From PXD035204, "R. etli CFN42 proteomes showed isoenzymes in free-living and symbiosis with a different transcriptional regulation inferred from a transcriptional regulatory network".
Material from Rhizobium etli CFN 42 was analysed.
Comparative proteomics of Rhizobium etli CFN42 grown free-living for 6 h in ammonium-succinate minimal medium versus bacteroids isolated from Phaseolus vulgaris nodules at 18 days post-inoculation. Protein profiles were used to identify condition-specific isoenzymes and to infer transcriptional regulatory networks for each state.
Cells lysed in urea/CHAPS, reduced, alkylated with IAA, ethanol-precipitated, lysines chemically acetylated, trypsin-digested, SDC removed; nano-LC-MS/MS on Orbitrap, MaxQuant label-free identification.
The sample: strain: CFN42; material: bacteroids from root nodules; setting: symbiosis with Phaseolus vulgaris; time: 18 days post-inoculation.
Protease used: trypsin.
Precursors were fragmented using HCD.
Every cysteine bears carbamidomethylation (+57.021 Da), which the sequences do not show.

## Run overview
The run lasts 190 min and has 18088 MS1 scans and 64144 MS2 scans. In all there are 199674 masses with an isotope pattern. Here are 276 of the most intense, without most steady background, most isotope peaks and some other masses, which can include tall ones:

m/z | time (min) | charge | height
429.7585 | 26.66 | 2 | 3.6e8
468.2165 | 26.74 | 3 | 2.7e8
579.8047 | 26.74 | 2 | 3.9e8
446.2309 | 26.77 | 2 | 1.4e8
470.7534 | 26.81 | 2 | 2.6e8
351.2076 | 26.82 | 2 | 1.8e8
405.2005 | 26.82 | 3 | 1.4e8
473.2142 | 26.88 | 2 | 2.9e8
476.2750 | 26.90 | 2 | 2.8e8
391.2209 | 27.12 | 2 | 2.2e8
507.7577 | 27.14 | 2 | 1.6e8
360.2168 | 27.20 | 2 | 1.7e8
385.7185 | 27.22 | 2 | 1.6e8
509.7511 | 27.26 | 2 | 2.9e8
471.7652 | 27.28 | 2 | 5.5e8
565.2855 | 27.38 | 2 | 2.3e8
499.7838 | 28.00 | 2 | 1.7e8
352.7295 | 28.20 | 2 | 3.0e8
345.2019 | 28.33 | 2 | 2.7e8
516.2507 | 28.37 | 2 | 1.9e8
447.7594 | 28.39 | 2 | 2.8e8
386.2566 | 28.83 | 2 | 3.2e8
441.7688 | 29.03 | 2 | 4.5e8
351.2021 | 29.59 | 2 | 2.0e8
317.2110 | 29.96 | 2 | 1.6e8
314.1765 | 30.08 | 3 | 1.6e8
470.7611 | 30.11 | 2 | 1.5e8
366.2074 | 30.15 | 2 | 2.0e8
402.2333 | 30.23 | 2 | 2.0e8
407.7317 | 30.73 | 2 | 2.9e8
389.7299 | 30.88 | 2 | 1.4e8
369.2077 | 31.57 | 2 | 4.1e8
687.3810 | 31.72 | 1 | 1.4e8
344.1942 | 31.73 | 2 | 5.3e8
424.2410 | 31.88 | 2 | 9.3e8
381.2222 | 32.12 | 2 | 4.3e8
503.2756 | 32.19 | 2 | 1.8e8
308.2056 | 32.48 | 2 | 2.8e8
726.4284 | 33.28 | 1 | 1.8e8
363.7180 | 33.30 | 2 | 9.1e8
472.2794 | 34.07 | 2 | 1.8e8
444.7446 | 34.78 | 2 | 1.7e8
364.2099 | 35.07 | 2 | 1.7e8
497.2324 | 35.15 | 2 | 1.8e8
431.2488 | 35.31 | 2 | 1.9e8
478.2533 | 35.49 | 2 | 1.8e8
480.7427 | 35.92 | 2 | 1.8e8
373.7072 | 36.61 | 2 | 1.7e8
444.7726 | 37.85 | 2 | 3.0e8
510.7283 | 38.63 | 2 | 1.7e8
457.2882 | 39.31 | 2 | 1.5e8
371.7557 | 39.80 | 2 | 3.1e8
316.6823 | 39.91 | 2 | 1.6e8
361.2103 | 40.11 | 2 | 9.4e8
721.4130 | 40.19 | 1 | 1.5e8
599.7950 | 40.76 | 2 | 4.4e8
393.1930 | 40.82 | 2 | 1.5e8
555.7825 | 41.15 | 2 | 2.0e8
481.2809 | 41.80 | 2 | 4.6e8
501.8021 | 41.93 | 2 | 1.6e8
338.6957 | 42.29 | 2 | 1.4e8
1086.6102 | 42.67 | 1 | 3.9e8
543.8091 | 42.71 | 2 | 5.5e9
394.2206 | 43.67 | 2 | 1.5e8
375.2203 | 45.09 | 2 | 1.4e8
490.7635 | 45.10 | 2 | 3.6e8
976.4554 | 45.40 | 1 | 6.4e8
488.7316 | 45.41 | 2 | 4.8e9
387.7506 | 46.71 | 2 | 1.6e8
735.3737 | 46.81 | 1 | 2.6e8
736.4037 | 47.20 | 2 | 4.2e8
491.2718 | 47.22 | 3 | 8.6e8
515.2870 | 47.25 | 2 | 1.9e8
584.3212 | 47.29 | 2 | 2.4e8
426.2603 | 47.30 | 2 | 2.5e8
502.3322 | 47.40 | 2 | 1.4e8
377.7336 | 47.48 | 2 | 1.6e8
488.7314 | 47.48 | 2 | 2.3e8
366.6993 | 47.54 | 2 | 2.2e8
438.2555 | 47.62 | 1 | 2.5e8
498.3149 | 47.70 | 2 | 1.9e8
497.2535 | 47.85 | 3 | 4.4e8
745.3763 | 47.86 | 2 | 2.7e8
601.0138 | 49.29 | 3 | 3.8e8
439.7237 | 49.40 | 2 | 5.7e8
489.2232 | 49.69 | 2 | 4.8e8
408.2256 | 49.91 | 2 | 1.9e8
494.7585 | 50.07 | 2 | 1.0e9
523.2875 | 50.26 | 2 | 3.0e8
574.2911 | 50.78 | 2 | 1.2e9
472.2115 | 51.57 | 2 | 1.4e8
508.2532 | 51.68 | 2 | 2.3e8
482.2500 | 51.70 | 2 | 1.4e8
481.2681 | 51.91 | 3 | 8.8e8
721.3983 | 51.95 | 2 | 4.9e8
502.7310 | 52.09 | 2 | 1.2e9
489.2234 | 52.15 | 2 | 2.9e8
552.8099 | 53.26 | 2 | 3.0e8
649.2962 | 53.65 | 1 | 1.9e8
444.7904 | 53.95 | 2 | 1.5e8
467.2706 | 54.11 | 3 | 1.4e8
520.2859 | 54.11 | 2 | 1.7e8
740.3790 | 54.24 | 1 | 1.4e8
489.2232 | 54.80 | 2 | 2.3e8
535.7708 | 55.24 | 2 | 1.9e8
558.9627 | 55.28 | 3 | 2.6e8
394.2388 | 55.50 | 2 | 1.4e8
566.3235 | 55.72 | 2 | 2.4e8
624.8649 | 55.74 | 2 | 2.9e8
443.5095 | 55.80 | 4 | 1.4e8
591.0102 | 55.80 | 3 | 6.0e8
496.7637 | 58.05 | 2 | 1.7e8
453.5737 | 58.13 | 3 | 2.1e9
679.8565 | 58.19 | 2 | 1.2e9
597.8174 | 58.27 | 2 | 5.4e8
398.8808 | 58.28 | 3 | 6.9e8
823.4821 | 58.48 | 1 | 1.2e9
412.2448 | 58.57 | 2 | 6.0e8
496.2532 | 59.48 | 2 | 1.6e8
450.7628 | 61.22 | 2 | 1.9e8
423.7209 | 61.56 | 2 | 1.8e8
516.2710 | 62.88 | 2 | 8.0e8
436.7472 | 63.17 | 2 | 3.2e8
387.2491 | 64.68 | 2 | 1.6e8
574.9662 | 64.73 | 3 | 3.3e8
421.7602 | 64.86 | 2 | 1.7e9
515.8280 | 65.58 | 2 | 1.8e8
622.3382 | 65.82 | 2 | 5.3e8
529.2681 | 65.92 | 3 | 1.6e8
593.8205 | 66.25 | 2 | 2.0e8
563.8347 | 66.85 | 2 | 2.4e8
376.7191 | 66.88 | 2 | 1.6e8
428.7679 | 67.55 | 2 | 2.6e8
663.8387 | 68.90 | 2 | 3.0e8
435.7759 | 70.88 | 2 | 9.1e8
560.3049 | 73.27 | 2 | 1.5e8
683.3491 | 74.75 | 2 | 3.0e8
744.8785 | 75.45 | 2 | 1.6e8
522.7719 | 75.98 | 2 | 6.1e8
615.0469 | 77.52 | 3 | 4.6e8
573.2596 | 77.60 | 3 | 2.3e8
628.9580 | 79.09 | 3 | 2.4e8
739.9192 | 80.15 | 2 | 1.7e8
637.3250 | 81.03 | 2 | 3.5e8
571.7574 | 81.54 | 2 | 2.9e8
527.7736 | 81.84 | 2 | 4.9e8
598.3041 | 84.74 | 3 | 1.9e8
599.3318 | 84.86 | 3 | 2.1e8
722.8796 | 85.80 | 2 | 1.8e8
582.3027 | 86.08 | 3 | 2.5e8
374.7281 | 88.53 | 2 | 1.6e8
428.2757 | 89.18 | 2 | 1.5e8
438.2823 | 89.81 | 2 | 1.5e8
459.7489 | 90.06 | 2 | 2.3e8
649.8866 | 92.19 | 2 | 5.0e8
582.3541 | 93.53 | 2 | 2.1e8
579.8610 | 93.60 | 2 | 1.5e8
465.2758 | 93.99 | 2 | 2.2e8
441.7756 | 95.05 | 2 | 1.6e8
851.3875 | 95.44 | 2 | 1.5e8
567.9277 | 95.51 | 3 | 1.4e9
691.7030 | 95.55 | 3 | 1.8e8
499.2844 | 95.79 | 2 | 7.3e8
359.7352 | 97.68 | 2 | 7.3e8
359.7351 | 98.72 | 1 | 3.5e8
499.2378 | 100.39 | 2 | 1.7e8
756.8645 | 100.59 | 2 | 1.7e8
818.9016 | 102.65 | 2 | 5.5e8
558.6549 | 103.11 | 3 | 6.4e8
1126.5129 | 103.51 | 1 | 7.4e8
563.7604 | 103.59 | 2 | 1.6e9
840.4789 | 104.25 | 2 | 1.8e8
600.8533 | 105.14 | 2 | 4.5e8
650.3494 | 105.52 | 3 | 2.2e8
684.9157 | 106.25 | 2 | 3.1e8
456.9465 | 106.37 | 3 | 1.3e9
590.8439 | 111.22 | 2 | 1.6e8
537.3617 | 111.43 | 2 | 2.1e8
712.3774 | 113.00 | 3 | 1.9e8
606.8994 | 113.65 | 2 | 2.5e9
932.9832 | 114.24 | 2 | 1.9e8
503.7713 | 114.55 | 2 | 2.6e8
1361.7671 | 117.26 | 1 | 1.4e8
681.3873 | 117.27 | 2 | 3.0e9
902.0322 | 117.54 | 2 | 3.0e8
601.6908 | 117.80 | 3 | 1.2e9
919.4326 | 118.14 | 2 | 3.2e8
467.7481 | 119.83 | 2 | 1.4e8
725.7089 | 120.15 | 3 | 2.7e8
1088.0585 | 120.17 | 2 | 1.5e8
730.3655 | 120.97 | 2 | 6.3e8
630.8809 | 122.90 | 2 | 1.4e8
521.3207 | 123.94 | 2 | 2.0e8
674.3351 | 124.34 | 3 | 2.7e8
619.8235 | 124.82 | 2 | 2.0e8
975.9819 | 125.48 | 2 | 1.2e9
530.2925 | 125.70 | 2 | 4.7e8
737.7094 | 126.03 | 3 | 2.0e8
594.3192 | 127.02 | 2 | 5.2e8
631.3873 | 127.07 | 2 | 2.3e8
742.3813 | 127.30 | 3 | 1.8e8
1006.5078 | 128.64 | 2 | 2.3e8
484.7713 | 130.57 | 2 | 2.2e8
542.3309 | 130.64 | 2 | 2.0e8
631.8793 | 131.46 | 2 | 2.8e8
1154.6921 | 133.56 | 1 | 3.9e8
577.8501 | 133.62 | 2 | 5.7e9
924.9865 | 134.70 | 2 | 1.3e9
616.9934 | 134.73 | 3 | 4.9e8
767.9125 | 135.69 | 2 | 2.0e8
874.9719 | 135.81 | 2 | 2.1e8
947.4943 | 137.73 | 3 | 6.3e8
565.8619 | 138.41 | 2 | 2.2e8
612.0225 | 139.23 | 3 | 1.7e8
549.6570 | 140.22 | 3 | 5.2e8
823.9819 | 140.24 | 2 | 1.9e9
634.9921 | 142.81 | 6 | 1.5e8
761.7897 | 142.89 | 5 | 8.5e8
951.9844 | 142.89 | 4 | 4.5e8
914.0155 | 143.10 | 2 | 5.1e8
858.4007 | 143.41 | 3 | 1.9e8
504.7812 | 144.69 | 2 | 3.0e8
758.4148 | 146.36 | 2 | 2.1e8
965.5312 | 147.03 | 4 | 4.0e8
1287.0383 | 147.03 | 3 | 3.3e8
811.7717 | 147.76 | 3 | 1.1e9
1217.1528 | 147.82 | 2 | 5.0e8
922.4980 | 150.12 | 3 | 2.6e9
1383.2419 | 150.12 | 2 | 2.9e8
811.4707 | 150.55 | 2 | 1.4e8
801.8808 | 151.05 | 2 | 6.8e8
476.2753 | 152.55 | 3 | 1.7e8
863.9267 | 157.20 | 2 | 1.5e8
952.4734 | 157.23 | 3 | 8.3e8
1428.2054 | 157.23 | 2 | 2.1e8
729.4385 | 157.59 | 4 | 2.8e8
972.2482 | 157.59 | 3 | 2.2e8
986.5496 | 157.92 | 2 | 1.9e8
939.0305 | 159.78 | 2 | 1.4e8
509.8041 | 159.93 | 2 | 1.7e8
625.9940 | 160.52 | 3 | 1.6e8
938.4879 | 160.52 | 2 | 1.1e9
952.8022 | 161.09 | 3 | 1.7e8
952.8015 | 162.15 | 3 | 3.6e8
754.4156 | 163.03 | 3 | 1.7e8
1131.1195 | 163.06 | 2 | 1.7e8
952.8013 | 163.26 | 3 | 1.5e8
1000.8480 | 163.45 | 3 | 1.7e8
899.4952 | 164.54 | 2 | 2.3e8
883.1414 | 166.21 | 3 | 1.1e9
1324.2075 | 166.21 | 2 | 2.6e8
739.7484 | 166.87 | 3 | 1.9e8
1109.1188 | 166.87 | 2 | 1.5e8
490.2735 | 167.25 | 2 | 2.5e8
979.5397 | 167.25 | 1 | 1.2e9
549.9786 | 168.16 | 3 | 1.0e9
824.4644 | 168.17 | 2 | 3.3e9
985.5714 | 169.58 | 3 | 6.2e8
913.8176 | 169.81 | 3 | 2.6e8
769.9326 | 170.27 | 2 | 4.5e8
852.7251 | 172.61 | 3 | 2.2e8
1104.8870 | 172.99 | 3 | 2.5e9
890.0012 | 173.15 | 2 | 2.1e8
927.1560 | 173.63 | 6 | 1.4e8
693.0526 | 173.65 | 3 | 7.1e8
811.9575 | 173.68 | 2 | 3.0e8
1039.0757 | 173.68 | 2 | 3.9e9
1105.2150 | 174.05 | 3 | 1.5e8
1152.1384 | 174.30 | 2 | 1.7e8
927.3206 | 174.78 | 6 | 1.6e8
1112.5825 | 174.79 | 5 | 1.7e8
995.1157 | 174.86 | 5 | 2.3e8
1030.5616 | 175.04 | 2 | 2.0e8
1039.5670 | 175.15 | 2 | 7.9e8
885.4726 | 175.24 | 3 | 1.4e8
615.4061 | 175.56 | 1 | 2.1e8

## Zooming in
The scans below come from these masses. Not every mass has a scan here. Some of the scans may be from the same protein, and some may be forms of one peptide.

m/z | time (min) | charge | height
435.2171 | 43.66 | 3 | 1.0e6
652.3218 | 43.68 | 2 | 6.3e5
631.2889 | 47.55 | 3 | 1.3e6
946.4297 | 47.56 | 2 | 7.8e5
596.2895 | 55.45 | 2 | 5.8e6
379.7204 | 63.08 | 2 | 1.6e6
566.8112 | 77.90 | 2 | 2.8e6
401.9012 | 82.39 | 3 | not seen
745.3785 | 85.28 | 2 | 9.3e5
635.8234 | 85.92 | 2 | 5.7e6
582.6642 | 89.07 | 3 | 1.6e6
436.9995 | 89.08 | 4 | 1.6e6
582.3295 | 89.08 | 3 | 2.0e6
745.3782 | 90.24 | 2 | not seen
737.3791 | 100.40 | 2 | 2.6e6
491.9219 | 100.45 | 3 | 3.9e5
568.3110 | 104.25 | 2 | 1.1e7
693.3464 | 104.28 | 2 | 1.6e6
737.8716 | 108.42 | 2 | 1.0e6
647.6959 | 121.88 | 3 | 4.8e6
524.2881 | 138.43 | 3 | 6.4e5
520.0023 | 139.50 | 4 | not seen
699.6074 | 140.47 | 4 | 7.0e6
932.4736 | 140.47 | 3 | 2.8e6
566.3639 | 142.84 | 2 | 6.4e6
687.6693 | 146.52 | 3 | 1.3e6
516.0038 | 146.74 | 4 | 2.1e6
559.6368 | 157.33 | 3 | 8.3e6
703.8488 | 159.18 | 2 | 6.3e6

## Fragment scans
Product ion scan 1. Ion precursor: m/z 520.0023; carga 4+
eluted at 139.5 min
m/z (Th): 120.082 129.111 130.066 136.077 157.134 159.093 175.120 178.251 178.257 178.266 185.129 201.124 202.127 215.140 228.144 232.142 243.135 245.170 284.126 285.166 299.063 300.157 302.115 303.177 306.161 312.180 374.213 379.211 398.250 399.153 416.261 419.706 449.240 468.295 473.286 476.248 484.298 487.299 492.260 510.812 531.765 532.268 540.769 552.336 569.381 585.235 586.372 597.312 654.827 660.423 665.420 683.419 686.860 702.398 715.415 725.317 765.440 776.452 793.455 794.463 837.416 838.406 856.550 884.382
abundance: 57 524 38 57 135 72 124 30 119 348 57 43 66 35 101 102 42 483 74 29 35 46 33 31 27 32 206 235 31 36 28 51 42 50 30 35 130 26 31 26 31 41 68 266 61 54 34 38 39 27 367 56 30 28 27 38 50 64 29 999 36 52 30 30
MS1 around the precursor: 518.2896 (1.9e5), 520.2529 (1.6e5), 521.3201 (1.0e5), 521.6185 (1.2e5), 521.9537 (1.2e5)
Sequences that fit:
1) ALDPADWDIEILEM(ox)HHR 0.90
From: 4-hydroxy-tetrahydrodipicolinate reductase (dapB, Q2KDU1)
Fragment ions: 175.120 = y(1) | 312.180 = y(2) | 449.240 = y(3) | 725.317 = y(5) | 838.406 = y(6) | 419.706 = y(6)²⁺ | 476.248 = y(7)²⁺ | 540.769 = y(8)²⁺ | 597.312 = y(9)²⁺ | 654.827 = y(10)²⁺ | 185.129 = b(2) | 300.157 = b(3) | 884.382 = b(8) | 531.765 = y(8)-H2O²⁺ | 157.134 = a(2) | 159.093 = W immonium | 532.268 = y(8)-H2O²⁺ isotope

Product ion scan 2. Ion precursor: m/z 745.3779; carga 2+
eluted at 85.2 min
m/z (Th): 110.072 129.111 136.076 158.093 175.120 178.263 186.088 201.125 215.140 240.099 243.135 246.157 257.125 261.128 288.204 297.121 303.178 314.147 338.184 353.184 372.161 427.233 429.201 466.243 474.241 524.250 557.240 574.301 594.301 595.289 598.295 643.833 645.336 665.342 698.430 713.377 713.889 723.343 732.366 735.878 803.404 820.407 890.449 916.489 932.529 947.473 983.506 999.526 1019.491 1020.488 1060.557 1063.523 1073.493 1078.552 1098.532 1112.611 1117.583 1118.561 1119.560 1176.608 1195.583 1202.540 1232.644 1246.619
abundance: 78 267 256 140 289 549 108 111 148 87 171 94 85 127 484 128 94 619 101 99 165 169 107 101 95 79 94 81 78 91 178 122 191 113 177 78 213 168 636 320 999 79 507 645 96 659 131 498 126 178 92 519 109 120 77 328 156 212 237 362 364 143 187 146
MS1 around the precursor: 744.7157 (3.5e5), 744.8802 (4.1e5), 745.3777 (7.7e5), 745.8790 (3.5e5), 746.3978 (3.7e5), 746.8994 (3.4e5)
Sequences that fit:
1) NAQLM(ox)IASANGDLR 0.99
From: Probable periplasmic serine endoprotease DegP-like (degPch4, Q2K6H2)
Fragment ions: 175.120 = y(1) | 288.204 = y(2) | 574.301 = y(5) | 645.336 = y(6) | 732.366 = y(7) | 803.404 = y(8) | 916.489 = y(9) | 1063.523 = y(10) | 1176.608 = y(11) | 186.088 = b(2) | 314.147 = b(3) | 427.233 = b(4) | 999.526 = y(10)-CH4SO | 1112.611 = y(11)-CH4SO | 643.833 = y(12)-H2O²⁺ | 297.121 = b(3)-NH3 | 557.240 = b(5)-NH3 | 158.093 = a(2) | 713.377 = precursor-CH4SO²⁺ | 261.128 = internal LM(ox)
Apparently also in the isolation window: IEEGLGPQAQYAGR (2+), giving 243.135 = b(2) | 303.178 = y(3) | 429.201 = b(4) | 466.243 = y(4) | 594.301 = y(5) | 665.342 = y(6) | 890.449 = y(8) | 947.473 = y(9) | 1060.557 = y(10) | 1117.583 = y(11) | 1246.619 = y(12)

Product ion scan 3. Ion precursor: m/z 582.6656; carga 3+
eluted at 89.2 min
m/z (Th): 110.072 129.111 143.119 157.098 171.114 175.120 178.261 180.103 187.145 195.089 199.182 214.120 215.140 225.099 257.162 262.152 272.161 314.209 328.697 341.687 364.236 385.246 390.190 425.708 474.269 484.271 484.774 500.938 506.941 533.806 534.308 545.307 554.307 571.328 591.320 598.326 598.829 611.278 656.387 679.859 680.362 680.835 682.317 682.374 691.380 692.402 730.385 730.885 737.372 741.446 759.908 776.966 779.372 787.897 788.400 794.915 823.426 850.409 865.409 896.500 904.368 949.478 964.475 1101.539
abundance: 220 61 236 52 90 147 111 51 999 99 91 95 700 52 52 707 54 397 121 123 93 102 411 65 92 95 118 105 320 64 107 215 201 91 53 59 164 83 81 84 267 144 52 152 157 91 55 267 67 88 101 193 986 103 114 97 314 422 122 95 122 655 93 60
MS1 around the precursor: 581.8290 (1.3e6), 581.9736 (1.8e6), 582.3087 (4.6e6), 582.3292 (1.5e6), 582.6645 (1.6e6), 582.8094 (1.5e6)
Sequences that fit:
1) LIHSIEGVTLHAAVER isolated at M+1 0.90
From: 4-hydroxy-tetrahydrodipicolinate reductase (dapB, Q2KDU1)
Fragment ions: 175.120 = y(1) | 474.269 = y(4) | 545.307 = y(5) | 341.687 = y(6)²⁺ | 896.500 = y(8) | 591.320 = y(11)²⁺ | 691.380 = y(13)²⁺ | 759.908 = y(14)²⁺ | 506.941 = y(14)³⁺ | 364.236 = b(3) | 199.182 = a(2) | 110.072 = H immonium

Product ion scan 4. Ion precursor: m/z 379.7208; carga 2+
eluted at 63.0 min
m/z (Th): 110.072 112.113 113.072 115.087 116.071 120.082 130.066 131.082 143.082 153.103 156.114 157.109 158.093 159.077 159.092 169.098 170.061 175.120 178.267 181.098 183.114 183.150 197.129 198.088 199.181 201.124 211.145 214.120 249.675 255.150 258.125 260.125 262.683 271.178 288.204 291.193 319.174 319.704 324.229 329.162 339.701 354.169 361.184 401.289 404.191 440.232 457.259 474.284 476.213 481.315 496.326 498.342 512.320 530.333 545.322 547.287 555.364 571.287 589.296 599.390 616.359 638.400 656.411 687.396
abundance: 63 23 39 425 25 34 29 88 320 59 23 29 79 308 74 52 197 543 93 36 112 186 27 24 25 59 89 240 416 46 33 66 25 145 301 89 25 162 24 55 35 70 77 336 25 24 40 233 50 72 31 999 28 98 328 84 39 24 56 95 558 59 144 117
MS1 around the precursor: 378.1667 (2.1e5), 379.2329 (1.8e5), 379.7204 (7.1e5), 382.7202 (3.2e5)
Sequences that fit:
1) AAAAWLR 0.99
From: Phosphatase protein (RHE_CH03063, Q2K5Q6)
Fragment ions: 175.120 = y(1) | 288.204 = y(2) | 474.284 = y(3) | 545.322 = y(4) | 616.359 = y(5) | 687.396 = y(6) | 143.082 = b(2) | 214.120 = b(3) | 157.109 = y(1)-H2O | 158.093 = y(1)-NH3 | 271.178 = y(2)-NH3 | 457.259 = y(3)-NH3 | 115.087 = a(2) | 258.125 = internal AW | 329.162 = internal AAW | 159.092 = W immonium

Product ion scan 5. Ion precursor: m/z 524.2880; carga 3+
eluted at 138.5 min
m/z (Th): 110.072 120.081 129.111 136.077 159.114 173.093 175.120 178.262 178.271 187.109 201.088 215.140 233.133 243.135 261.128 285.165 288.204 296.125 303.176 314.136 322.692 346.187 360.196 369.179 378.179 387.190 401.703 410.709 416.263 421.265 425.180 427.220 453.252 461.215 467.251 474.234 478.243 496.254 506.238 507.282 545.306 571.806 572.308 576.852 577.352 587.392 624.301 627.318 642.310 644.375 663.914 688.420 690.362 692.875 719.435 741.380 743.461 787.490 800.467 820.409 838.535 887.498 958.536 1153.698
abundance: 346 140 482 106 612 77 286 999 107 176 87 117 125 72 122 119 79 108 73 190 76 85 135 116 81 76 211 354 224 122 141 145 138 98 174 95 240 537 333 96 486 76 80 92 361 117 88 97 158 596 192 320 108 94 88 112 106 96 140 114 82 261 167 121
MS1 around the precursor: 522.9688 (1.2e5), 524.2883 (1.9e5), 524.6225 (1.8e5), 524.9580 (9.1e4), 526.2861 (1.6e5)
Sequences that fit:
1) SVPSELASGVVEQLR 0.99
From: Probable periplasmic serine endoprotease DegP-like (degPch4, Q2K6H2)
Fragment ions: 175.120 = y(1) | 288.204 = y(2) | 416.263 = y(3) | 545.306 = y(4) | 644.375 = y(5) | 322.692 = y(5)²⁺ | 800.467 = y(7) | 887.498 = y(8) | 958.536 = y(9) | 692.875 = y(13)²⁺ | 187.109 = b(2) | 159.114 = a(2) | 296.125 = internal PSE-H2O | 314.136 = internal PSE | 427.220 = internal PSEL

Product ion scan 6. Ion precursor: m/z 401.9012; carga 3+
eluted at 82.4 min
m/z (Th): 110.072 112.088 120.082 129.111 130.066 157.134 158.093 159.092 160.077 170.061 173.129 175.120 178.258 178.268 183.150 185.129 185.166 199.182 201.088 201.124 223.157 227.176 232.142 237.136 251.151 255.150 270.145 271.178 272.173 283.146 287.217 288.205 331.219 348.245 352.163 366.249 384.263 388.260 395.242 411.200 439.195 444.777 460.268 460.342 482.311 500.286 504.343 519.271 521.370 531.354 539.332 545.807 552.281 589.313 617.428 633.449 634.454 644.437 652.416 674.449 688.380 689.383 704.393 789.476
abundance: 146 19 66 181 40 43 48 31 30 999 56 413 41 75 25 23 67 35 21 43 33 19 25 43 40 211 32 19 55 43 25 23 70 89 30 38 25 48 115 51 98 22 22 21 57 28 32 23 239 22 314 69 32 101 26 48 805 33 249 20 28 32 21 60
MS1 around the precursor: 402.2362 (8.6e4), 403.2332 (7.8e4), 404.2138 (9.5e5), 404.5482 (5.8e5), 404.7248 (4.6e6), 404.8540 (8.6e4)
Sequences that fit:
1) ISDVHLGPLPR 0.99
From: Phosphatase protein (RHE_CH03063, Q2K5Q6)
Fragment ions: 175.120 = y(1) | 272.173 = y(2) | 482.311 = y(4) | 539.332 = y(5) | 652.416 = y(6) | 789.476 = y(7) | 395.242 = y(7)²⁺ | 444.777 = y(8)²⁺ | 545.807 = y(10)²⁺ | 201.124 = b(2) | 552.281 = b(5) | 158.093 = y(1)-NH3 | 173.129 = a(2) | 352.163 = internal DVH | 439.195 = internal SDVH | 110.072 = H immonium | 112.088 = R-NH3 immonium

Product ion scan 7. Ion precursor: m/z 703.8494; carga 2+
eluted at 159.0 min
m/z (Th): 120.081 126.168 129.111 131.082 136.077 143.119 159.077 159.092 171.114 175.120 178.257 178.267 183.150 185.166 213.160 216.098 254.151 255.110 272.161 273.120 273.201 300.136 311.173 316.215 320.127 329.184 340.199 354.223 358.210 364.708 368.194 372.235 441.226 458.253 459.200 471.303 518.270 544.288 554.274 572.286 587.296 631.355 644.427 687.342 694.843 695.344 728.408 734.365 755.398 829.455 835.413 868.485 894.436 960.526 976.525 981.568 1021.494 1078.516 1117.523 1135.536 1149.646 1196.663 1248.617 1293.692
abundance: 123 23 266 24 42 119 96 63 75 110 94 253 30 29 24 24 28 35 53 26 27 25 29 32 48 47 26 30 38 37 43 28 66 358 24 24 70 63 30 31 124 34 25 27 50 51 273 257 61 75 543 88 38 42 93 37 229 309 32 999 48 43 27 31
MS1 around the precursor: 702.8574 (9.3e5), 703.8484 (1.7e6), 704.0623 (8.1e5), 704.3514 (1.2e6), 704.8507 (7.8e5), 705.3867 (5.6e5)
Sequences that fit:
1) TGIGGWTFEPWR 0.99
From: Hypothetical conserved protein (RHE_CH02105, Q2K8E7)
Fragment ions: 175.120 = y(1) | 458.253 = y(3) | 587.296 = y(4) | 734.365 = y(5) | 835.413 = y(6) | 1021.494 = y(7) | 1078.516 = y(8) | 1135.536 = y(9) | 1248.617 = y(10) | 159.077 = b(2) | 272.161 = b(3) | 329.184 = b(4) | 572.286 = b(6) | 441.226 = y(3)-NH3 | 1117.523 = y(9)-H2O | 254.151 = b(3)-H2O | 311.173 = b(4)-H2O | 368.194 = b(5)-H2O | 554.274 = b(6)-H2O | 131.082 = a(2) | 544.288 = a(6) | 694.843 = precursor-H2O²⁺ | 143.119 = internal GI-CO | 171.114 = internal GI | 120.081 = F immonium | 159.092 = W immonium | 695.344 = precursor-H2O²⁺ isotope

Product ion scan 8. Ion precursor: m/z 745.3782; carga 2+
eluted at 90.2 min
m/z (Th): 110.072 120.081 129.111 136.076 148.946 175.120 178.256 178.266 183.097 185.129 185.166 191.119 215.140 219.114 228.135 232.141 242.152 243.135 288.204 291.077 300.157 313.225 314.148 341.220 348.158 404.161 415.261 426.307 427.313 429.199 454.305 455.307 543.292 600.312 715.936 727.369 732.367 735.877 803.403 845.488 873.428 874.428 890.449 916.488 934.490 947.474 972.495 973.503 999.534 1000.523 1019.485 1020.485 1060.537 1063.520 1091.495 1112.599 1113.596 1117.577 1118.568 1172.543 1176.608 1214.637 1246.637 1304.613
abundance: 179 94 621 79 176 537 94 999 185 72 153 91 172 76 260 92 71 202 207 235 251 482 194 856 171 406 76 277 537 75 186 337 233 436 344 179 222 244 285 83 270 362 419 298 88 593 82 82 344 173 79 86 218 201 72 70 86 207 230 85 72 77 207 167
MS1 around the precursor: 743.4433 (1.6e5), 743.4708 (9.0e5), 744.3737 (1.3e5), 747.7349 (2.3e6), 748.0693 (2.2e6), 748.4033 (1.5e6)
The same precursor as scan 2, but 5 min later. The peaks in common include that scan's b(3), y(1), y(2), y(7), y(8), y(9), y(10) and y(11).
Sequences that fit:
1) NAQLM(ox)IASANGDLR 0.90
2) IEEGLGPQAQYAGR isolated at M+1 0.05
The fragments do not clearly separate these candidates.
From: Probable periplasmic serine endoprotease DegP-like (degPch4, Q2K6H2)
Fragment ions for the first candidate: 175.120 = y(1) | 288.204 = y(2) | 732.367 = y(7) | 803.403 = y(8) | 916.488 = y(9) | 1063.520 = y(10) | 1176.608 = y(11) | 314.148 = b(3)

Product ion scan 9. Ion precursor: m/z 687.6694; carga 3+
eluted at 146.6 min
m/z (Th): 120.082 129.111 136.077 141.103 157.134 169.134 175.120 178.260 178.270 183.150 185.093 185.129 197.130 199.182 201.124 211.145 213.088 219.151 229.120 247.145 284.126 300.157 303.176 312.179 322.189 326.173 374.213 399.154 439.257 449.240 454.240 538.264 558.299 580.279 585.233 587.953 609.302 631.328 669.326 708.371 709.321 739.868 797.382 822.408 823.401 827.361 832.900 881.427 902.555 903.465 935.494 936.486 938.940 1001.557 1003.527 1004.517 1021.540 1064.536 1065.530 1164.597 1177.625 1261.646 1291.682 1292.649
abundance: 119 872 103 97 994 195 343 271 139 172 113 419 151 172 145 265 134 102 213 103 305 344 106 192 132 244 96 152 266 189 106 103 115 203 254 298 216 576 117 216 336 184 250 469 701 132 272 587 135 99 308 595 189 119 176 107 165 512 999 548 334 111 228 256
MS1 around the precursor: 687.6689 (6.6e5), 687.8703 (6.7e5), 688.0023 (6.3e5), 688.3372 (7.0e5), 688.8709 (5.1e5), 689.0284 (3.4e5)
Against scan 1, the neutral mass is about 15.99 Da lighter. Recurring here: that scan's b(2), b(3), y(1), y(2) and y(3). Shifted by that mass: scan 1's y(5) to 709.321, y(6) to 822.408.
Sequences that fit:
1) ALDPADWDIEILEMHHR 0.99
From: 4-hydroxy-tetrahydrodipicolinate reductase (dapB, Q2KDU1)
Fragment ions: 175.120 = y(1) | 312.179 = y(2) | 449.240 = y(3) | 580.279 = y(4) | 709.321 = y(5) | 822.408 = y(6) | 935.494 = y(7) | 1064.536 = y(8) | 1177.625 = y(9) | 1292.649 = y(10) | 739.868 = y(11)²⁺ | 797.382 = y(12)²⁺ | 832.900 = y(13)²⁺ | 881.427 = y(14)²⁺ | 587.953 = y(14)³⁺ | 938.940 = y(15)²⁺ | 185.129 = b(2) | 300.157 = b(3) | 157.134 = a(2) | 284.126 = internal DPA | 326.173 = internal LDP | 399.154 = internal DPAD | 585.233 = internal PADWD
Apparently also in the isolation window: LPVEIDVASEFR (2+), giving 211.145 = b(2) | 322.189 = y(2) | 439.257 = b(4) | 538.264 = y(4) | 609.302 = y(5) | 708.371 = y(6) | 823.401 = y(7) | 936.486 = y(8) | 1065.530 = y(9) | 1164.597 = y(10) | 1261.646 = y(11)

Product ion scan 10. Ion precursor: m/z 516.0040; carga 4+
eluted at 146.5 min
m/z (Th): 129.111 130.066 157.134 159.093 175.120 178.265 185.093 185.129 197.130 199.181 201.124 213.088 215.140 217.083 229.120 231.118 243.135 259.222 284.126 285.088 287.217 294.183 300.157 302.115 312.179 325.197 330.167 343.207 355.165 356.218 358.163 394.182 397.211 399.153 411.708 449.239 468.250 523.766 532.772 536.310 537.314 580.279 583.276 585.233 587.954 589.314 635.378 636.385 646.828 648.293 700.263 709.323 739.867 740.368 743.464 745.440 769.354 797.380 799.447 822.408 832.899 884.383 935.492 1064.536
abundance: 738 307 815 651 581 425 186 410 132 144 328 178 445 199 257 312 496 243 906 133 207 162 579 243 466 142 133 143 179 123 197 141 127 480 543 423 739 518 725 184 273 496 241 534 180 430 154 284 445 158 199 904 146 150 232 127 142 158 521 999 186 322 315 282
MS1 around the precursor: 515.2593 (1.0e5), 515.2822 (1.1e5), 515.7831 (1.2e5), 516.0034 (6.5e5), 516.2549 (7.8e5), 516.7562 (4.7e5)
Same neutral mass as scan 9, at another charge and at about the same time. Shared peaks include scan 9's y(5), y(6), y(7), y(8), y(11)²⁺, y(12)²⁺, y(13)²⁺ and y(14)³⁺.
Sequences that fit:
1) ALDPADWDIEILEMHHR 0.99
From: 4-hydroxy-tetrahydrodipicolinate reductase (dapB, Q2KDU1)
Fragment ions: 175.120 = y(1) | 312.179 = y(2) | 449.239 = y(3) | 580.279 = y(4) | 709.323 = y(5) | 355.165 = y(5)²⁺ | 822.408 = y(6) | 411.708 = y(6)²⁺ | 935.492 = y(7) | 1064.536 = y(8) | 532.772 = y(8)²⁺ | 589.314 = y(9)²⁺ | 646.828 = y(10)²⁺ | 739.867 = y(11)²⁺ | 797.380 = y(12)²⁺ | 832.899 = y(13)²⁺ | 587.954 = y(14)³⁺ | 185.129 = b(2) | 300.157 = b(3) | 397.211 = b(4) | 468.250 = b(5) | 583.276 = b(6) | 769.354 = b(7) | 884.383 = b(8) | 523.766 = y(8)-H2O²⁺ | 157.134 = a(2) | 185.093 = internal DP-CO | 201.124 = internal LD-CO | 213.088 = internal DP | 215.140 = internal IE-CO | 229.120 = internal LD | 243.135 = internal IE | 284.126 = internal DPA | 302.115 = internal DW | 356.218 = internal IEI | 358.163 = internal DIE | 399.153 = internal DPAD | 585.233 = internal PADWD | 159.093 = W immonium | 740.368 = y(11)²⁺ isotope

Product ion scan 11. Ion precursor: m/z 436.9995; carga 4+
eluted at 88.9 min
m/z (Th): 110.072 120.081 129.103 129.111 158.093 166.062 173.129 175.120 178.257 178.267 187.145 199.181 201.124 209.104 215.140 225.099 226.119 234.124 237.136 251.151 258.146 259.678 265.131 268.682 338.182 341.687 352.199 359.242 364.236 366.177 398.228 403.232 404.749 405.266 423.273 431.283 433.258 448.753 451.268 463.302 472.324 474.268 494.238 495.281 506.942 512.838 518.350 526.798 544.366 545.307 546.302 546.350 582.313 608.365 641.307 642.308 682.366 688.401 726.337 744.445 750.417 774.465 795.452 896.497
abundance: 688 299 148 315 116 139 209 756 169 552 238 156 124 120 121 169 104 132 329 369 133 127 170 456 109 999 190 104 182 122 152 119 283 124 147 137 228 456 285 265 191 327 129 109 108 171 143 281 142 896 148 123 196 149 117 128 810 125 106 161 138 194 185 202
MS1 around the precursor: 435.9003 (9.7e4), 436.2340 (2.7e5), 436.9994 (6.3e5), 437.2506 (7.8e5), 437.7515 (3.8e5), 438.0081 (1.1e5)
Sequences that fit:
1) LIHSIEGVTLHAAVER 0.99
From: 4-hydroxy-tetrahydrodipicolinate reductase (dapB, Q2KDU1)
Fragment ions: 175.120 = y(1) | 403.232 = y(3) | 474.268 = y(4) | 545.307 = y(5) | 682.366 = y(6) | 341.687 = y(6)²⁺ | 795.452 = y(7) | 398.228 = y(7)²⁺ | 896.497 = y(8) | 448.753 = y(8)²⁺ | 526.798 = y(10)²⁺ | 506.942 = y(14)³⁺ | 364.236 = b(3) | 451.268 = b(4) | 750.417 = b(7) | 158.093 = y(1)-NH3 | 582.313 = y(11)-H2O²⁺ | 433.258 = b(4)-H2O | 199.181 = a(2) | 423.273 = a(4) | 173.129 = internal SI-CO | 187.145 = internal TL-CO | 201.124 = internal SI | 209.104 = internal HA | 215.140 = internal TL | 225.099 = internal HS | 251.151 = internal IH | 258.146 = internal GVT | 338.182 = internal IHS | 352.199 = internal TLH | 110.072 = H immonium

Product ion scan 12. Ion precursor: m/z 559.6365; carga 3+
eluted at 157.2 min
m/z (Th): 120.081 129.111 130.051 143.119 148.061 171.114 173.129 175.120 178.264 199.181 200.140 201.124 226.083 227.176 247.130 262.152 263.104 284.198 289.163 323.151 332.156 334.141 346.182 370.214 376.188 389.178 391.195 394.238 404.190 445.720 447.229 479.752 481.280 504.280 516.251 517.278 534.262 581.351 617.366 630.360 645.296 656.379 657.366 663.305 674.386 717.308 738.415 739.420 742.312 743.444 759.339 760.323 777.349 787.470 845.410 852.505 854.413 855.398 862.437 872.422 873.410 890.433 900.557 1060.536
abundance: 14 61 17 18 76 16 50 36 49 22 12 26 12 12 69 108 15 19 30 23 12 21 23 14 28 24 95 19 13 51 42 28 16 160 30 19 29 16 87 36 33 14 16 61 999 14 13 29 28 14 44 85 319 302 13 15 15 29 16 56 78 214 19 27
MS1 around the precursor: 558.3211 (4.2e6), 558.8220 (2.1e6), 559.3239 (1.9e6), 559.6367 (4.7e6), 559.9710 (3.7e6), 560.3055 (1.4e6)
Sequences that fit:
1) YALIVGGIINVSVM(ox)PD 0.15
2) YALIVGIGINVSVM(ox)PD 0.15
The order of two neighbouring residues is in doubt.
Fragment ions for the first candidate: 663.305 = y(6) | 777.349 = y(7) | 890.433 = y(8) | 1060.536 = y(10) | 617.366 = b(6) | 674.386 = b(7) | 787.470 = b(8) | 900.557 = b(9) | 645.296 = y(6)-H2O | 759.339 = y(7)-H2O | 760.323 = y(7)-NH3 | 872.422 = y(8)-H2O | 873.410 = y(8)-NH3 | 656.379 = b(7)-H2O | 143.119 = internal GI-CO | 171.114 = internal GI | 199.181 = internal LI-CO | 227.176 = internal LI | 284.198 = internal GII | 334.141 = internal SVM(ox)

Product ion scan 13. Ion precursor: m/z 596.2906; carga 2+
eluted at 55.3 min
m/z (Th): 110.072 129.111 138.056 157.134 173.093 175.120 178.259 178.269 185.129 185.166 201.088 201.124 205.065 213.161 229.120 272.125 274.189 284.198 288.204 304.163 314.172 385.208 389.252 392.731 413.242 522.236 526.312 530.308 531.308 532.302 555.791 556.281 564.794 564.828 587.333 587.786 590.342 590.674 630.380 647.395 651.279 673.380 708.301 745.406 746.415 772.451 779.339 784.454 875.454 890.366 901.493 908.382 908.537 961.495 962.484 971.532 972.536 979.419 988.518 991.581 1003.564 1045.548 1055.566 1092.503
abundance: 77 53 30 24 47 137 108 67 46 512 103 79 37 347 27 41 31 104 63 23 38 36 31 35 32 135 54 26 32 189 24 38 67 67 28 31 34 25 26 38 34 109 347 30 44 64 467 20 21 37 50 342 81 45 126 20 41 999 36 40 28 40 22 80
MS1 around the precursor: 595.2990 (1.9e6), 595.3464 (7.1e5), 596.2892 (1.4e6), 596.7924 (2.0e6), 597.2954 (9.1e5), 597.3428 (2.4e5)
Sequences that fit:
1) VLAEAGESMER 0.99
From: Hypothetical conserved protein (RHE_CH02105, Q2K8E7)
Fragment ions: 175.120 = y(1) | 304.163 = y(2) | 522.236 = y(4) | 651.279 = y(5) | 708.301 = y(6) | 779.339 = y(7) | 908.382 = y(8) | 979.419 = y(9) | 1092.503 = y(10) | 213.161 = b(2) | 284.198 = b(3) | 413.242 = b(4) | 890.366 = y(8)-H2O | 185.166 = a(2) | 157.134 = internal LA-CO | 173.093 = internal AE-CO | 185.129 = internal LA | 201.088 = internal AE | 272.125 = internal AEA | 314.172 = internal LAE | 385.208 = internal LAEA
Apparently also in the isolation window: M(ox)GSEVFHTLR (2+), giving 205.065 = b(2) | 288.204 = y(2) | 389.252 = y(3) | 526.312 = y(4) | 673.380 = y(5) | 772.451 = y(6) | 901.493 = y(7) | 1045.548 = y(9)

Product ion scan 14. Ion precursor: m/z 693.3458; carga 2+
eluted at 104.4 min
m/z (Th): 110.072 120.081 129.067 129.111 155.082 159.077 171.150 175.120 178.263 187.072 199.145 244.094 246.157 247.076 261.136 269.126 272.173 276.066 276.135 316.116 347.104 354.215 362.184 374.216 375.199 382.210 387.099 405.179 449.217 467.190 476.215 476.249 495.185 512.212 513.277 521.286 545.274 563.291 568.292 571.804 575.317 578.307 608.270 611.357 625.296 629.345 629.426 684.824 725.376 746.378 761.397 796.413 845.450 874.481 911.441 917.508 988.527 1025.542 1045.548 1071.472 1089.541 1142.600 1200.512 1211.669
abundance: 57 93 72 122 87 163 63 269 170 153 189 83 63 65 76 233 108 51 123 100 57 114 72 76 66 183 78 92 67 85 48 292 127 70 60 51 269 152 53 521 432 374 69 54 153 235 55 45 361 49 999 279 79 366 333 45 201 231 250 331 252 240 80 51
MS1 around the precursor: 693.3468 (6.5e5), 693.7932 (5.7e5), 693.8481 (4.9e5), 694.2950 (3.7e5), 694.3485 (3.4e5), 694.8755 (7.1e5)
Sequences that fit:
1) AGDPGNLWVTAER 0.99
From: biotin--[biotin carboxyl-carrier protein] ligase (birA, Q2K9R8)
Fragment ions: 175.120 = y(1) | 375.199 = y(3) | 476.249 = y(4) | 575.317 = y(5) | 761.397 = y(6) | 874.481 = y(7) | 988.527 = y(8) | 1045.548 = y(9) | 1142.600 = y(10) | 571.804 = y(10)²⁺ | 129.067 = b(2) | 244.094 = b(3) | 512.212 = b(6) | 625.296 = b(7) | 563.291 = y(10)-NH3²⁺ | 495.185 = b(6)-NH3 | 608.270 = b(7)-NH3 | 155.082 = internal PG | 269.126 = internal PGN | 382.210 = internal PGNL | 568.292 = internal PGNLW
Apparently also in the isolation window: DAECDAFGFQAR (2+), giving 187.072 = b(2) | 246.157 = y(2) | 316.116 = b(3) | 374.216 = y(3) | 521.286 = y(4) | 578.307 = y(5) | 725.376 = y(6) | 796.413 = y(7) | 911.441 = y(8) | 1071.472 = y(9) | 1200.512 = y(10)

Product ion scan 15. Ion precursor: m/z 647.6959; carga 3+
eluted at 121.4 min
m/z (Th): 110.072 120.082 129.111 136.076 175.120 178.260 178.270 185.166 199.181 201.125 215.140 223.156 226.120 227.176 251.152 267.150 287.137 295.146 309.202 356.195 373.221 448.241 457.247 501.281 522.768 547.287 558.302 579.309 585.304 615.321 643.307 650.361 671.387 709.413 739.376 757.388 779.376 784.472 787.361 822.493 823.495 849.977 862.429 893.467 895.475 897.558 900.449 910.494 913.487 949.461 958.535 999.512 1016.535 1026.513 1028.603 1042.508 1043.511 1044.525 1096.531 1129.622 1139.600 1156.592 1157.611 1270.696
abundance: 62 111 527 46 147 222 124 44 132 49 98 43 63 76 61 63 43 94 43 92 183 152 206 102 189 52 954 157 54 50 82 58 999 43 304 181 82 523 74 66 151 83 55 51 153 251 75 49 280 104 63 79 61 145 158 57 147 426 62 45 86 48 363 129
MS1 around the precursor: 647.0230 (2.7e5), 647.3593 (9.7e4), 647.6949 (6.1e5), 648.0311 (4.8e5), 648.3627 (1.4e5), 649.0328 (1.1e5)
Sequences that fit: unassigned

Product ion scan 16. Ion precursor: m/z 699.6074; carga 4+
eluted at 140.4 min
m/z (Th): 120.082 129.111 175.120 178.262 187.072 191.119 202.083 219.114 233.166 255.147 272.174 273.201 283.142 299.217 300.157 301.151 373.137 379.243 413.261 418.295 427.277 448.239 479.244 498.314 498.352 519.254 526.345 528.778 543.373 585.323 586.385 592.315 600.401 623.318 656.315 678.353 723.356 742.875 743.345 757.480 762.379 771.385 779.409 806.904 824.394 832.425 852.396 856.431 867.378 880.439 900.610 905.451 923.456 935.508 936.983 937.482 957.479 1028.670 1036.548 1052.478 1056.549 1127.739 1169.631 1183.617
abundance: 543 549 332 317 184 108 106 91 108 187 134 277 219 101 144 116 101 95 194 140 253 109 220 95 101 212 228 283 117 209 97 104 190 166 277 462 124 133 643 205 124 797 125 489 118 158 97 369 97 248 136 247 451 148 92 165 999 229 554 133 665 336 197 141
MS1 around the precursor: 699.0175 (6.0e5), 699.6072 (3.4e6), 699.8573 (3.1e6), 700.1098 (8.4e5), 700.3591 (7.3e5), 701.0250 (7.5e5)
Sequences that fit:
1) GGSVIGEHSVLFAGEGEIVTLSHSAADR 0.99
From: 4-hydroxy-tetrahydrodipicolinate reductase (dapB, Q2KDU1)
Fragment ions: 175.120 = y(1) | 519.254 = y(5) | 656.315 = y(6) | 743.345 = y(7) | 856.431 = y(8) | 957.479 = y(9) | 479.244 = y(9)²⁺ | 1056.549 = y(10) | 528.778 = y(10)²⁺ | 1169.631 = y(11) | 585.323 = y(11)²⁺ | 678.353 = y(13)²⁺ | 742.875 = y(14)²⁺ | 771.385 = y(15)²⁺ | 806.904 = y(16)²⁺ | 880.439 = y(17)²⁺ | 936.983 = y(18)²⁺ | 832.425 = y(24)³⁺ | 202.083 = b(3) | 301.151 = b(4) | 824.394 = b(9) | 923.456 = b(10) | 1036.548 = b(11) | 1183.617 = b(12) | 592.315 = b(12)²⁺ | 762.379 = y(15)-H2O²⁺ | 283.142 = b(4)-H2O | 905.451 = b(10)-H2O | 187.072 = internal GE | 191.119 = internal FA-CO | 219.114 = internal FA | 300.157 = internal IGE | 373.137 = internal GEGE | 120.082 = F immonium | 937.482 = y(18)²⁺ isotope

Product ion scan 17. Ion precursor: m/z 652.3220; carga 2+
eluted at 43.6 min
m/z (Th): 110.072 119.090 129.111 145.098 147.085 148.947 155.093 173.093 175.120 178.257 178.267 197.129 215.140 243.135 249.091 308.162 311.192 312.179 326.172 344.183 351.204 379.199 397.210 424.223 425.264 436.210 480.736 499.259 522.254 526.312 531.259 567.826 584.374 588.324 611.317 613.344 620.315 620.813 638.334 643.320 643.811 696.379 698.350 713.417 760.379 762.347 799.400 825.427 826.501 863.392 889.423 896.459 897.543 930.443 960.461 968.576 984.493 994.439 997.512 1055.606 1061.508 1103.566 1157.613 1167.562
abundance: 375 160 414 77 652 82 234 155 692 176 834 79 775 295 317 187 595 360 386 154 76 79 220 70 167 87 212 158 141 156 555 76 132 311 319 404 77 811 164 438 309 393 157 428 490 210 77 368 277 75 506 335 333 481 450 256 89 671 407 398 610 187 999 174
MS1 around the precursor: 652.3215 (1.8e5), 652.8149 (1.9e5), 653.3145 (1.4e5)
Sequences that fit:
1) ELTAEM(ox)STLHR 0.99
From: Probable transcriptional regulator protein (RHE_CH02770, Q2K6J7)
Fragment ions: 175.120 = y(1) | 312.179 = y(2) | 425.264 = y(3) | 526.312 = y(4) | 613.344 = y(5) | 760.379 = y(6) | 889.423 = y(7) | 960.461 = y(8) | 480.736 = y(8)²⁺ | 1061.508 = y(9) | 531.259 = y(9)²⁺ | 243.135 = b(2) | 344.183 = b(3) | 696.379 = y(6)-CH4SO | 825.427 = y(7)-CH4SO | 436.210 = y(7)-H2O²⁺ | 896.459 = y(8)-CH4SO | 997.512 = y(9)-CH4SO | 499.259 = y(9)-CH4SO²⁺ | 522.254 = y(9)-H2O²⁺ | 326.172 = b(3)-H2O | 397.210 = b(4)-H2O | 215.140 = a(2) | 643.320 = precursor-H2O²⁺ | 643.811 = precursor-NH3²⁺ | 110.072 = H immonium

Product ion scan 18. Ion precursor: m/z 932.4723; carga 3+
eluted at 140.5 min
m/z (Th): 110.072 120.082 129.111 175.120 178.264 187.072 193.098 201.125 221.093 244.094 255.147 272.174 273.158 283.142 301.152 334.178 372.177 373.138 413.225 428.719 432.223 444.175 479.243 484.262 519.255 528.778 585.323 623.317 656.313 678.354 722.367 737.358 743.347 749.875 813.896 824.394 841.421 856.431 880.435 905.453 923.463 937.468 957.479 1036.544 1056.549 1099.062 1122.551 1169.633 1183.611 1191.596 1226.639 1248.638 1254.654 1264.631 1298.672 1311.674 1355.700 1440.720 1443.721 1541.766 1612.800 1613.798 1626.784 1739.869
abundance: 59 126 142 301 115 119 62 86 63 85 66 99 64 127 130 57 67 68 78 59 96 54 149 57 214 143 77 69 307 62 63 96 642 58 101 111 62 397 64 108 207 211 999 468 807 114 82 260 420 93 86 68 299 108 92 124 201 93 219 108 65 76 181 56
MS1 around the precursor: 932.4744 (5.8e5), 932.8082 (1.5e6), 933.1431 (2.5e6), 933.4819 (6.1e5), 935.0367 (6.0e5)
Same neutral mass as scan 16, at another charge and at about the same time. Shared peaks include that scan's y(9), y(9)²⁺, y(10), y(10)²⁺, y(11), y(11)²⁺, y(13)²⁺ and y(17)²⁺.
Sequences that fit:
1) GGSVIGEHSVLFAGEGEIVTLSHSAADR 0.99
From: 4-hydroxy-tetrahydrodipicolinate reductase (dapB, Q2KDU1)
Fragment ions: 175.120 = y(1) | 432.223 = y(4) | 519.255 = y(5) | 656.313 = y(6) | 743.347 = y(7) | 372.177 = y(7)²⁺ | 856.431 = y(8) | 428.719 = y(8)²⁺ | 957.479 = y(9) | 479.243 = y(9)²⁺ | 1056.549 = y(10) | 528.778 = y(10)²⁺ | 1169.633 = y(11) | 585.323 = y(11)²⁺ | 1298.672 = y(12) | 1355.700 = y(13) | 678.354 = y(13)²⁺ | 1541.766 = y(15) | 1612.800 = y(16) | 880.435 = y(17)²⁺ | 1191.596 = y(23)²⁺ | 301.152 = b(4) | 737.358 = b(8) | 824.394 = b(9) | 923.463 = b(10) | 1036.544 = b(11) | 1183.611 = b(12) | 1254.654 = b(13) | 1311.674 = b(14) | 1440.720 = b(15) | 1626.784 = b(17) | 813.896 = b(17)²⁺ | 1739.869 = b(18) | 283.142 = b(4)-H2O | 905.453 = b(10)-H2O | 273.158 = a(4) | 187.072 = internal GE | 201.125 = internal VT | 244.094 = internal GEG | 373.138 = internal GEGE | 110.072 = H immonium | 120.082 = F immonium | 1613.798 = y(16) isotope

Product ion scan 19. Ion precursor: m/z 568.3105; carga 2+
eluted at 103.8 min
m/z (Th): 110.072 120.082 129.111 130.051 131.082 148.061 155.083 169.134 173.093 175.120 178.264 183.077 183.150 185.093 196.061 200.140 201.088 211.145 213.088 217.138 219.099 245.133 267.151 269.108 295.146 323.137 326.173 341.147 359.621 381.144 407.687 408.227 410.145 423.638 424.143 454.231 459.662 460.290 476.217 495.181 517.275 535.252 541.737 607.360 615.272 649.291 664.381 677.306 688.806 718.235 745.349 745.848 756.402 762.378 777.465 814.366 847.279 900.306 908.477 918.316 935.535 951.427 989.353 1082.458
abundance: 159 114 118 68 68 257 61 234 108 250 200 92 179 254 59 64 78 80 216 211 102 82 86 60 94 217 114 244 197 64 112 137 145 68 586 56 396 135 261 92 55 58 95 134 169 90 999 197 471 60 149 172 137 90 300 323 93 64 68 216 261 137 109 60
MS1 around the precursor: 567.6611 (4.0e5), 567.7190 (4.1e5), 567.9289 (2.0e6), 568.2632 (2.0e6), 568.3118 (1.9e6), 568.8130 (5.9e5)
Sequences that fit:
1) EAGTIGFATLR 0.99
From: 4-hydroxy-tetrahydrodipicolinate reductase (dapB, Q2KDU1)
Fragment ions: 175.120 = y(1) | 460.290 = y(4) | 607.360 = y(5) | 664.381 = y(6) | 777.465 = y(7) | 935.535 = y(9) | 201.088 = b(2) | 183.077 = b(2)-H2O | 341.147 = b(4)-H2O | 454.231 = b(5)-H2O | 173.093 = a(2) | 120.082 = F immonium

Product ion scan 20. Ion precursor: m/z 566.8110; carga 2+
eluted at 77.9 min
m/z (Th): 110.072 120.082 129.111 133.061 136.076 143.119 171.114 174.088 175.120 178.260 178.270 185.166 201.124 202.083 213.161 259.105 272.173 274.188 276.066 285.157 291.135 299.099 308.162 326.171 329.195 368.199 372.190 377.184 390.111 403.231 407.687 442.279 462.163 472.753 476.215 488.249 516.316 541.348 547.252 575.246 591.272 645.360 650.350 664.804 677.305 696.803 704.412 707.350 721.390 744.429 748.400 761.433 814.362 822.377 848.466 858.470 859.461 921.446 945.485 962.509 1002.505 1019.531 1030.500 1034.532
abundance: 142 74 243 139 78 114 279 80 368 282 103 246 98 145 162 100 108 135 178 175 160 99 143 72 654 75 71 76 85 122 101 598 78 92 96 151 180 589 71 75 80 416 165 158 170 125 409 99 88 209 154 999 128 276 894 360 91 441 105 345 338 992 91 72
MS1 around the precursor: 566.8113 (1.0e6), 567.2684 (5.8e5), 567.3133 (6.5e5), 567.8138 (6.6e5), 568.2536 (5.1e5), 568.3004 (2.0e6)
Sequences that fit:
1) LGNSGYVLGPR 0.99
From: Hypothetical conserved protein (RHE_PE00283, Q2K0S2)
Fragment ions: 175.120 = y(1) | 272.173 = y(2) | 329.195 = y(3) | 442.279 = y(4) | 541.348 = y(5) | 704.412 = y(6) | 761.433 = y(7) | 848.466 = y(8) | 962.509 = y(9) | 1019.531 = y(10) | 171.114 = b(2) | 285.157 = b(3) | 372.190 = b(4) | 945.485 = y(9)-NH3 | 472.753 = y(9)-H2O²⁺ | 1002.505 = y(10)-NH3 | 575.246 = b(6)-NH3 | 143.119 = a(2) | 174.088 = internal NS-CO | 185.166 = internal VL-CO | 202.083 = internal NS | 213.161 = internal VL | 259.105 = internal GNS | 136.076 = Y immonium

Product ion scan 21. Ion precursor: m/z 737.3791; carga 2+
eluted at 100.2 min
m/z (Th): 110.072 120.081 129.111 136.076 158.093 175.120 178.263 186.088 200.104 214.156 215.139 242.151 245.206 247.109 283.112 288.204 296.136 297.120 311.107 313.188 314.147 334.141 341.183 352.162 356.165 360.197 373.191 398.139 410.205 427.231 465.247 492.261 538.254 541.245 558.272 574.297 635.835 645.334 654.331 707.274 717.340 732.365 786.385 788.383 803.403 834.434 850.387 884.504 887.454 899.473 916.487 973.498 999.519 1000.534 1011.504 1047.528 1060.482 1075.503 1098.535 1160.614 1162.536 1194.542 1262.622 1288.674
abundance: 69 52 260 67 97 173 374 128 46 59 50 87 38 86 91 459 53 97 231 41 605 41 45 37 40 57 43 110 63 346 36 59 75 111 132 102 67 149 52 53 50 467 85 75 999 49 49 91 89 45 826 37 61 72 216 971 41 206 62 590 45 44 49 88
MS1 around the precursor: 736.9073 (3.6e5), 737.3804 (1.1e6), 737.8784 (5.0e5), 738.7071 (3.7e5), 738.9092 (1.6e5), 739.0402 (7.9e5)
Against scan 2, this peptide measures about 16.00 Da lighter. Shared peaks include scan 2's b(4), y(1), y(2), y(5), y(6), y(7), y(8) and y(9). Moved by the same mass: scan 2's y(10) to 1047.528, y(11) to 1160.614.
Sequences that fit:
1) NAQLMIASANGDLR 0.99
From: Probable periplasmic serine endoprotease DegP-like (degPch4, Q2K6H2)
Fragment ions: 175.120 = y(1) | 288.204 = y(2) | 574.297 = y(5) | 645.334 = y(6) | 732.365 = y(7) | 803.403 = y(8) | 916.487 = y(9) | 1047.528 = y(10) | 1160.614 = y(11) | 1288.674 = y(12) | 186.088 = b(2) | 314.147 = b(3) | 427.231 = b(4) | 558.272 = b(5) | 635.835 = y(12)-H2O²⁺ | 296.136 = b(3)-H2O | 297.120 = b(3)-NH3 | 410.205 = b(4)-NH3 | 541.245 = b(5)-NH3 | 654.331 = b(6)-NH3 | 158.093 = a(2) | 200.104 = internal AQ | 214.156 = internal QL-CO | 242.151 = internal QL | 313.188 = internal AQL | 373.191 = internal QLM

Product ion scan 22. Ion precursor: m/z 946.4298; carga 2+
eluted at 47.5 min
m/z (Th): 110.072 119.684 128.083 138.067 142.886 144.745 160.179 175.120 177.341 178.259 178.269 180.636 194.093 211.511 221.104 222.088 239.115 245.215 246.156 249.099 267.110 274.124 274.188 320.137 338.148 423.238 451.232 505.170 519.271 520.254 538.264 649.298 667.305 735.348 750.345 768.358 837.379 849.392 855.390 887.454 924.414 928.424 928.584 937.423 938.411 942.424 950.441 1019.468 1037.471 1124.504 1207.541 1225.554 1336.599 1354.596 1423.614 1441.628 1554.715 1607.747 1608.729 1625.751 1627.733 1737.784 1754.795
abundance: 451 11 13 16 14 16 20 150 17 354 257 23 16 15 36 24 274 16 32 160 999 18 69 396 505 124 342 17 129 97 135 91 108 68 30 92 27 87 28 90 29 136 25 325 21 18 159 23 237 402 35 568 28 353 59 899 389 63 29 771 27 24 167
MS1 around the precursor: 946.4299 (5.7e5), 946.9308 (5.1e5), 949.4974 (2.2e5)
Sequences that fit:
1) HEALSETSSTNSECLAR 0.99
From: biotin--[biotin carboxyl-carrier protein] ligase (birA, Q2K9R8)
Fragment ions: 175.120 = y(1) | 246.156 = y(2) | 519.271 = y(4) | 735.348 = y(6) | 849.392 = y(7) | 950.441 = y(8) | 1037.471 = y(9) | 1124.504 = y(10) | 1225.554 = y(11) | 1354.596 = y(12) | 1441.628 = y(13) | 1554.715 = y(14) | 1625.751 = y(15) | 1754.795 = y(16) | 267.110 = b(2) | 338.148 = b(3) | 451.232 = b(4) | 538.264 = b(5) | 667.305 = b(6) | 768.358 = b(7) | 855.390 = b(8) | 942.424 = b(9) | 1019.468 = y(9)-H2O | 1207.541 = y(11)-H2O | 1423.614 = y(13)-H2O | 1607.747 = y(15)-H2O | 1608.729 = y(15)-NH3 | 249.099 = b(2)-H2O | 320.137 = b(3)-H2O | 520.254 = b(5)-H2O | 649.298 = b(6)-H2O | 750.345 = b(7)-H2O | 837.379 = b(8)-H2O | 924.414 = b(9)-H2O | 239.115 = a(2) | 423.238 = a(4) | 937.423 = precursor-H2O²⁺ | 274.124 = internal CL | 110.072 = H immonium

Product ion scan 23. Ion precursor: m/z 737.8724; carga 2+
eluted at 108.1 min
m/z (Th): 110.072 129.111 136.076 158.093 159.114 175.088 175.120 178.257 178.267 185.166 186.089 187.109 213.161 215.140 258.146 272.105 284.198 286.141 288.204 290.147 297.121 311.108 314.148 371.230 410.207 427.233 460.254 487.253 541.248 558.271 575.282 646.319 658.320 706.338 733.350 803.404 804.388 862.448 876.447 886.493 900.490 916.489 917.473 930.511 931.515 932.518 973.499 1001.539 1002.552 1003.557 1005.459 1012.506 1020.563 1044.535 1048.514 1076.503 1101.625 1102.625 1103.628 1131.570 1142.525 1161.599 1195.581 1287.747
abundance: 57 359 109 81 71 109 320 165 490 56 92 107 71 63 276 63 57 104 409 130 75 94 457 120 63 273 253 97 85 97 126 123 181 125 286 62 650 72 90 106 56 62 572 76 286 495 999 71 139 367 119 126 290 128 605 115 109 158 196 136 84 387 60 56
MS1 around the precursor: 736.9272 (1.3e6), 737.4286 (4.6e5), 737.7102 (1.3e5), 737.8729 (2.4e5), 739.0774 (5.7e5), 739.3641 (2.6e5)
Against scan 21, this peptide measures about 0.99 Da heavier. Shared peaks include scan 21's b(2), b(3), b(4), b(5), y(1) and y(2). Moved by the same mass: that scan's y(5) to 575.282, y(6) to 646.319, y(7) to 733.350, y(8) to 804.388, y(9) to 917.473.
Sequences that fit:
1) NAQLMIASAN(deam)GDLR 0.99
From: Probable periplasmic serine endoprotease DegP-like (degPch4, Q2K6H2)
Fragment ions: 175.120 = y(1) | 288.204 = y(2) | 460.254 = y(4) | 575.282 = y(5) | 646.319 = y(6) | 733.350 = y(7) | 804.388 = y(8) | 917.473 = y(9) | 1048.514 = y(10) | 1161.599 = y(11) | 186.089 = b(2) | 314.148 = b(3) | 427.233 = b(4) | 558.271 = b(5) | 297.121 = b(3)-NH3 | 410.207 = b(4)-NH3 | 541.248 = b(5)-NH3 | 158.093 = a(2) | 286.141 = internal GDL

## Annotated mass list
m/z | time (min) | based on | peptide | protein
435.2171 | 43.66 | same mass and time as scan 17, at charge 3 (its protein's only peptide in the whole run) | ELTAEM(ox)STLHR | Probable transcriptional regulator protein (Q2K6J7) (rests on one peptide)
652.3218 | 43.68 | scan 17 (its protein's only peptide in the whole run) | ELTAEM(ox)STLHR | Probable transcriptional regulator protein (Q2K6J7) (rests on one peptide)
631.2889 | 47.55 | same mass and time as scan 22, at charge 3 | HEALSETSSTNSECLAR | birA
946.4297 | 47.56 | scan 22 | HEALSETSSTNSECLAR | birA
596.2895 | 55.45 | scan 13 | VLAEAGESMER | Hypothetical conserved protein (Q2K8E7)
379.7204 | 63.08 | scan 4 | AAAAWLR | Phosphatase protein (Q2K5Q6)
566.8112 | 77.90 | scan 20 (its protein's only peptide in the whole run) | LGNSGYVLGPR | Hypothetical conserved protein (Q2K0S2) (rests on one peptide)
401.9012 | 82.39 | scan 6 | ISDVHLGPLPR | Phosphatase protein (Q2K5Q6)
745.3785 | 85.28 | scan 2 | NAQLM(ox)IASANGDLR | degPch4
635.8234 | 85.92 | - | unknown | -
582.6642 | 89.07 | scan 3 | LIHSIEGVTLHAAVER isolated at M+1 | dapB
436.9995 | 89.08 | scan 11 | LIHSIEGVTLHAAVER | dapB
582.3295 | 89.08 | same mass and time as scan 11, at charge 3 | LIHSIEGVTLHAAVER | dapB
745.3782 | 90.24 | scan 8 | NAQLM(ox)IASANGDLR | degPch4
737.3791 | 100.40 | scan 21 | NAQLMIASANGDLR | degPch4
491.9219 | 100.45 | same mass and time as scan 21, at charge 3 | NAQLMIASANGDLR | degPch4
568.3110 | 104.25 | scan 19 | EAGTIGFATLR | dapB
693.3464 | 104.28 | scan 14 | AGDPGNLWVTAER | birA
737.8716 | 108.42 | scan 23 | NAQLMIASAN(deam)GDLR | degPch4
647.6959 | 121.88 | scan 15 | unknown | -
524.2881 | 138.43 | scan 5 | SVPSELASGVVEQLR | degPch4
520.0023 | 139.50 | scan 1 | ALDPADWDIEILEM(ox)HHR | dapB
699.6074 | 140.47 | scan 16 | GGSVIGEHSVLFAGEGEIVTLSHSAADR | dapB
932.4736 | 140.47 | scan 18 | GGSVIGEHSVLFAGEGEIVTLSHSAADR | dapB
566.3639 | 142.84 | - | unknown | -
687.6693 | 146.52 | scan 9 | ALDPADWDIEILEMHHR | dapB
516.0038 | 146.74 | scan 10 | ALDPADWDIEILEMHHR | dapB
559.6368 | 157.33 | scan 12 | YALIVGGIINVSVM(ox)PD (only a guess) | -
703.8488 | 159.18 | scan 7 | TGIGGWTFEPWR | Hypothetical conserved protein (Q2K8E7)

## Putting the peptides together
- Scans 1, 3, 9, 10, 11, 16, 18 and 19: 4 peptides of 4-hydroxy-tetrahydrodipicolinate reductase (dapB, Q2KDU1). These scans cover residues 24-39, 146-162 and 203-241 of its 274 residues.
- Scans 2, 5, 8, 21 and 23: 2 peptides of Probable periplasmic serine endoprotease DegP-like (degPch4, Q2K6H2). These scans cover residues 291-305 and 549-562 of its 569 residues.
- Scans 4 and 6: 2 peptides of Phosphatase protein (RHE_CH03063, Q2K5Q6). These scans cover residues 17-27 and 89-95 of its 312 residues.
- Scans 7 and 13: 2 peptides of Hypothetical conserved protein (RHE_CH02105, Q2K8E7). These scans cover residues 9-20 and 85-95 of its 268 residues.
- Scans 14 and 22: 2 peptides of biotin--[biotin carboxyl-carrier protein] ligase (birA, Q2K9R8). These scans cover residues 16-32 and 35-47 of its 254 residues.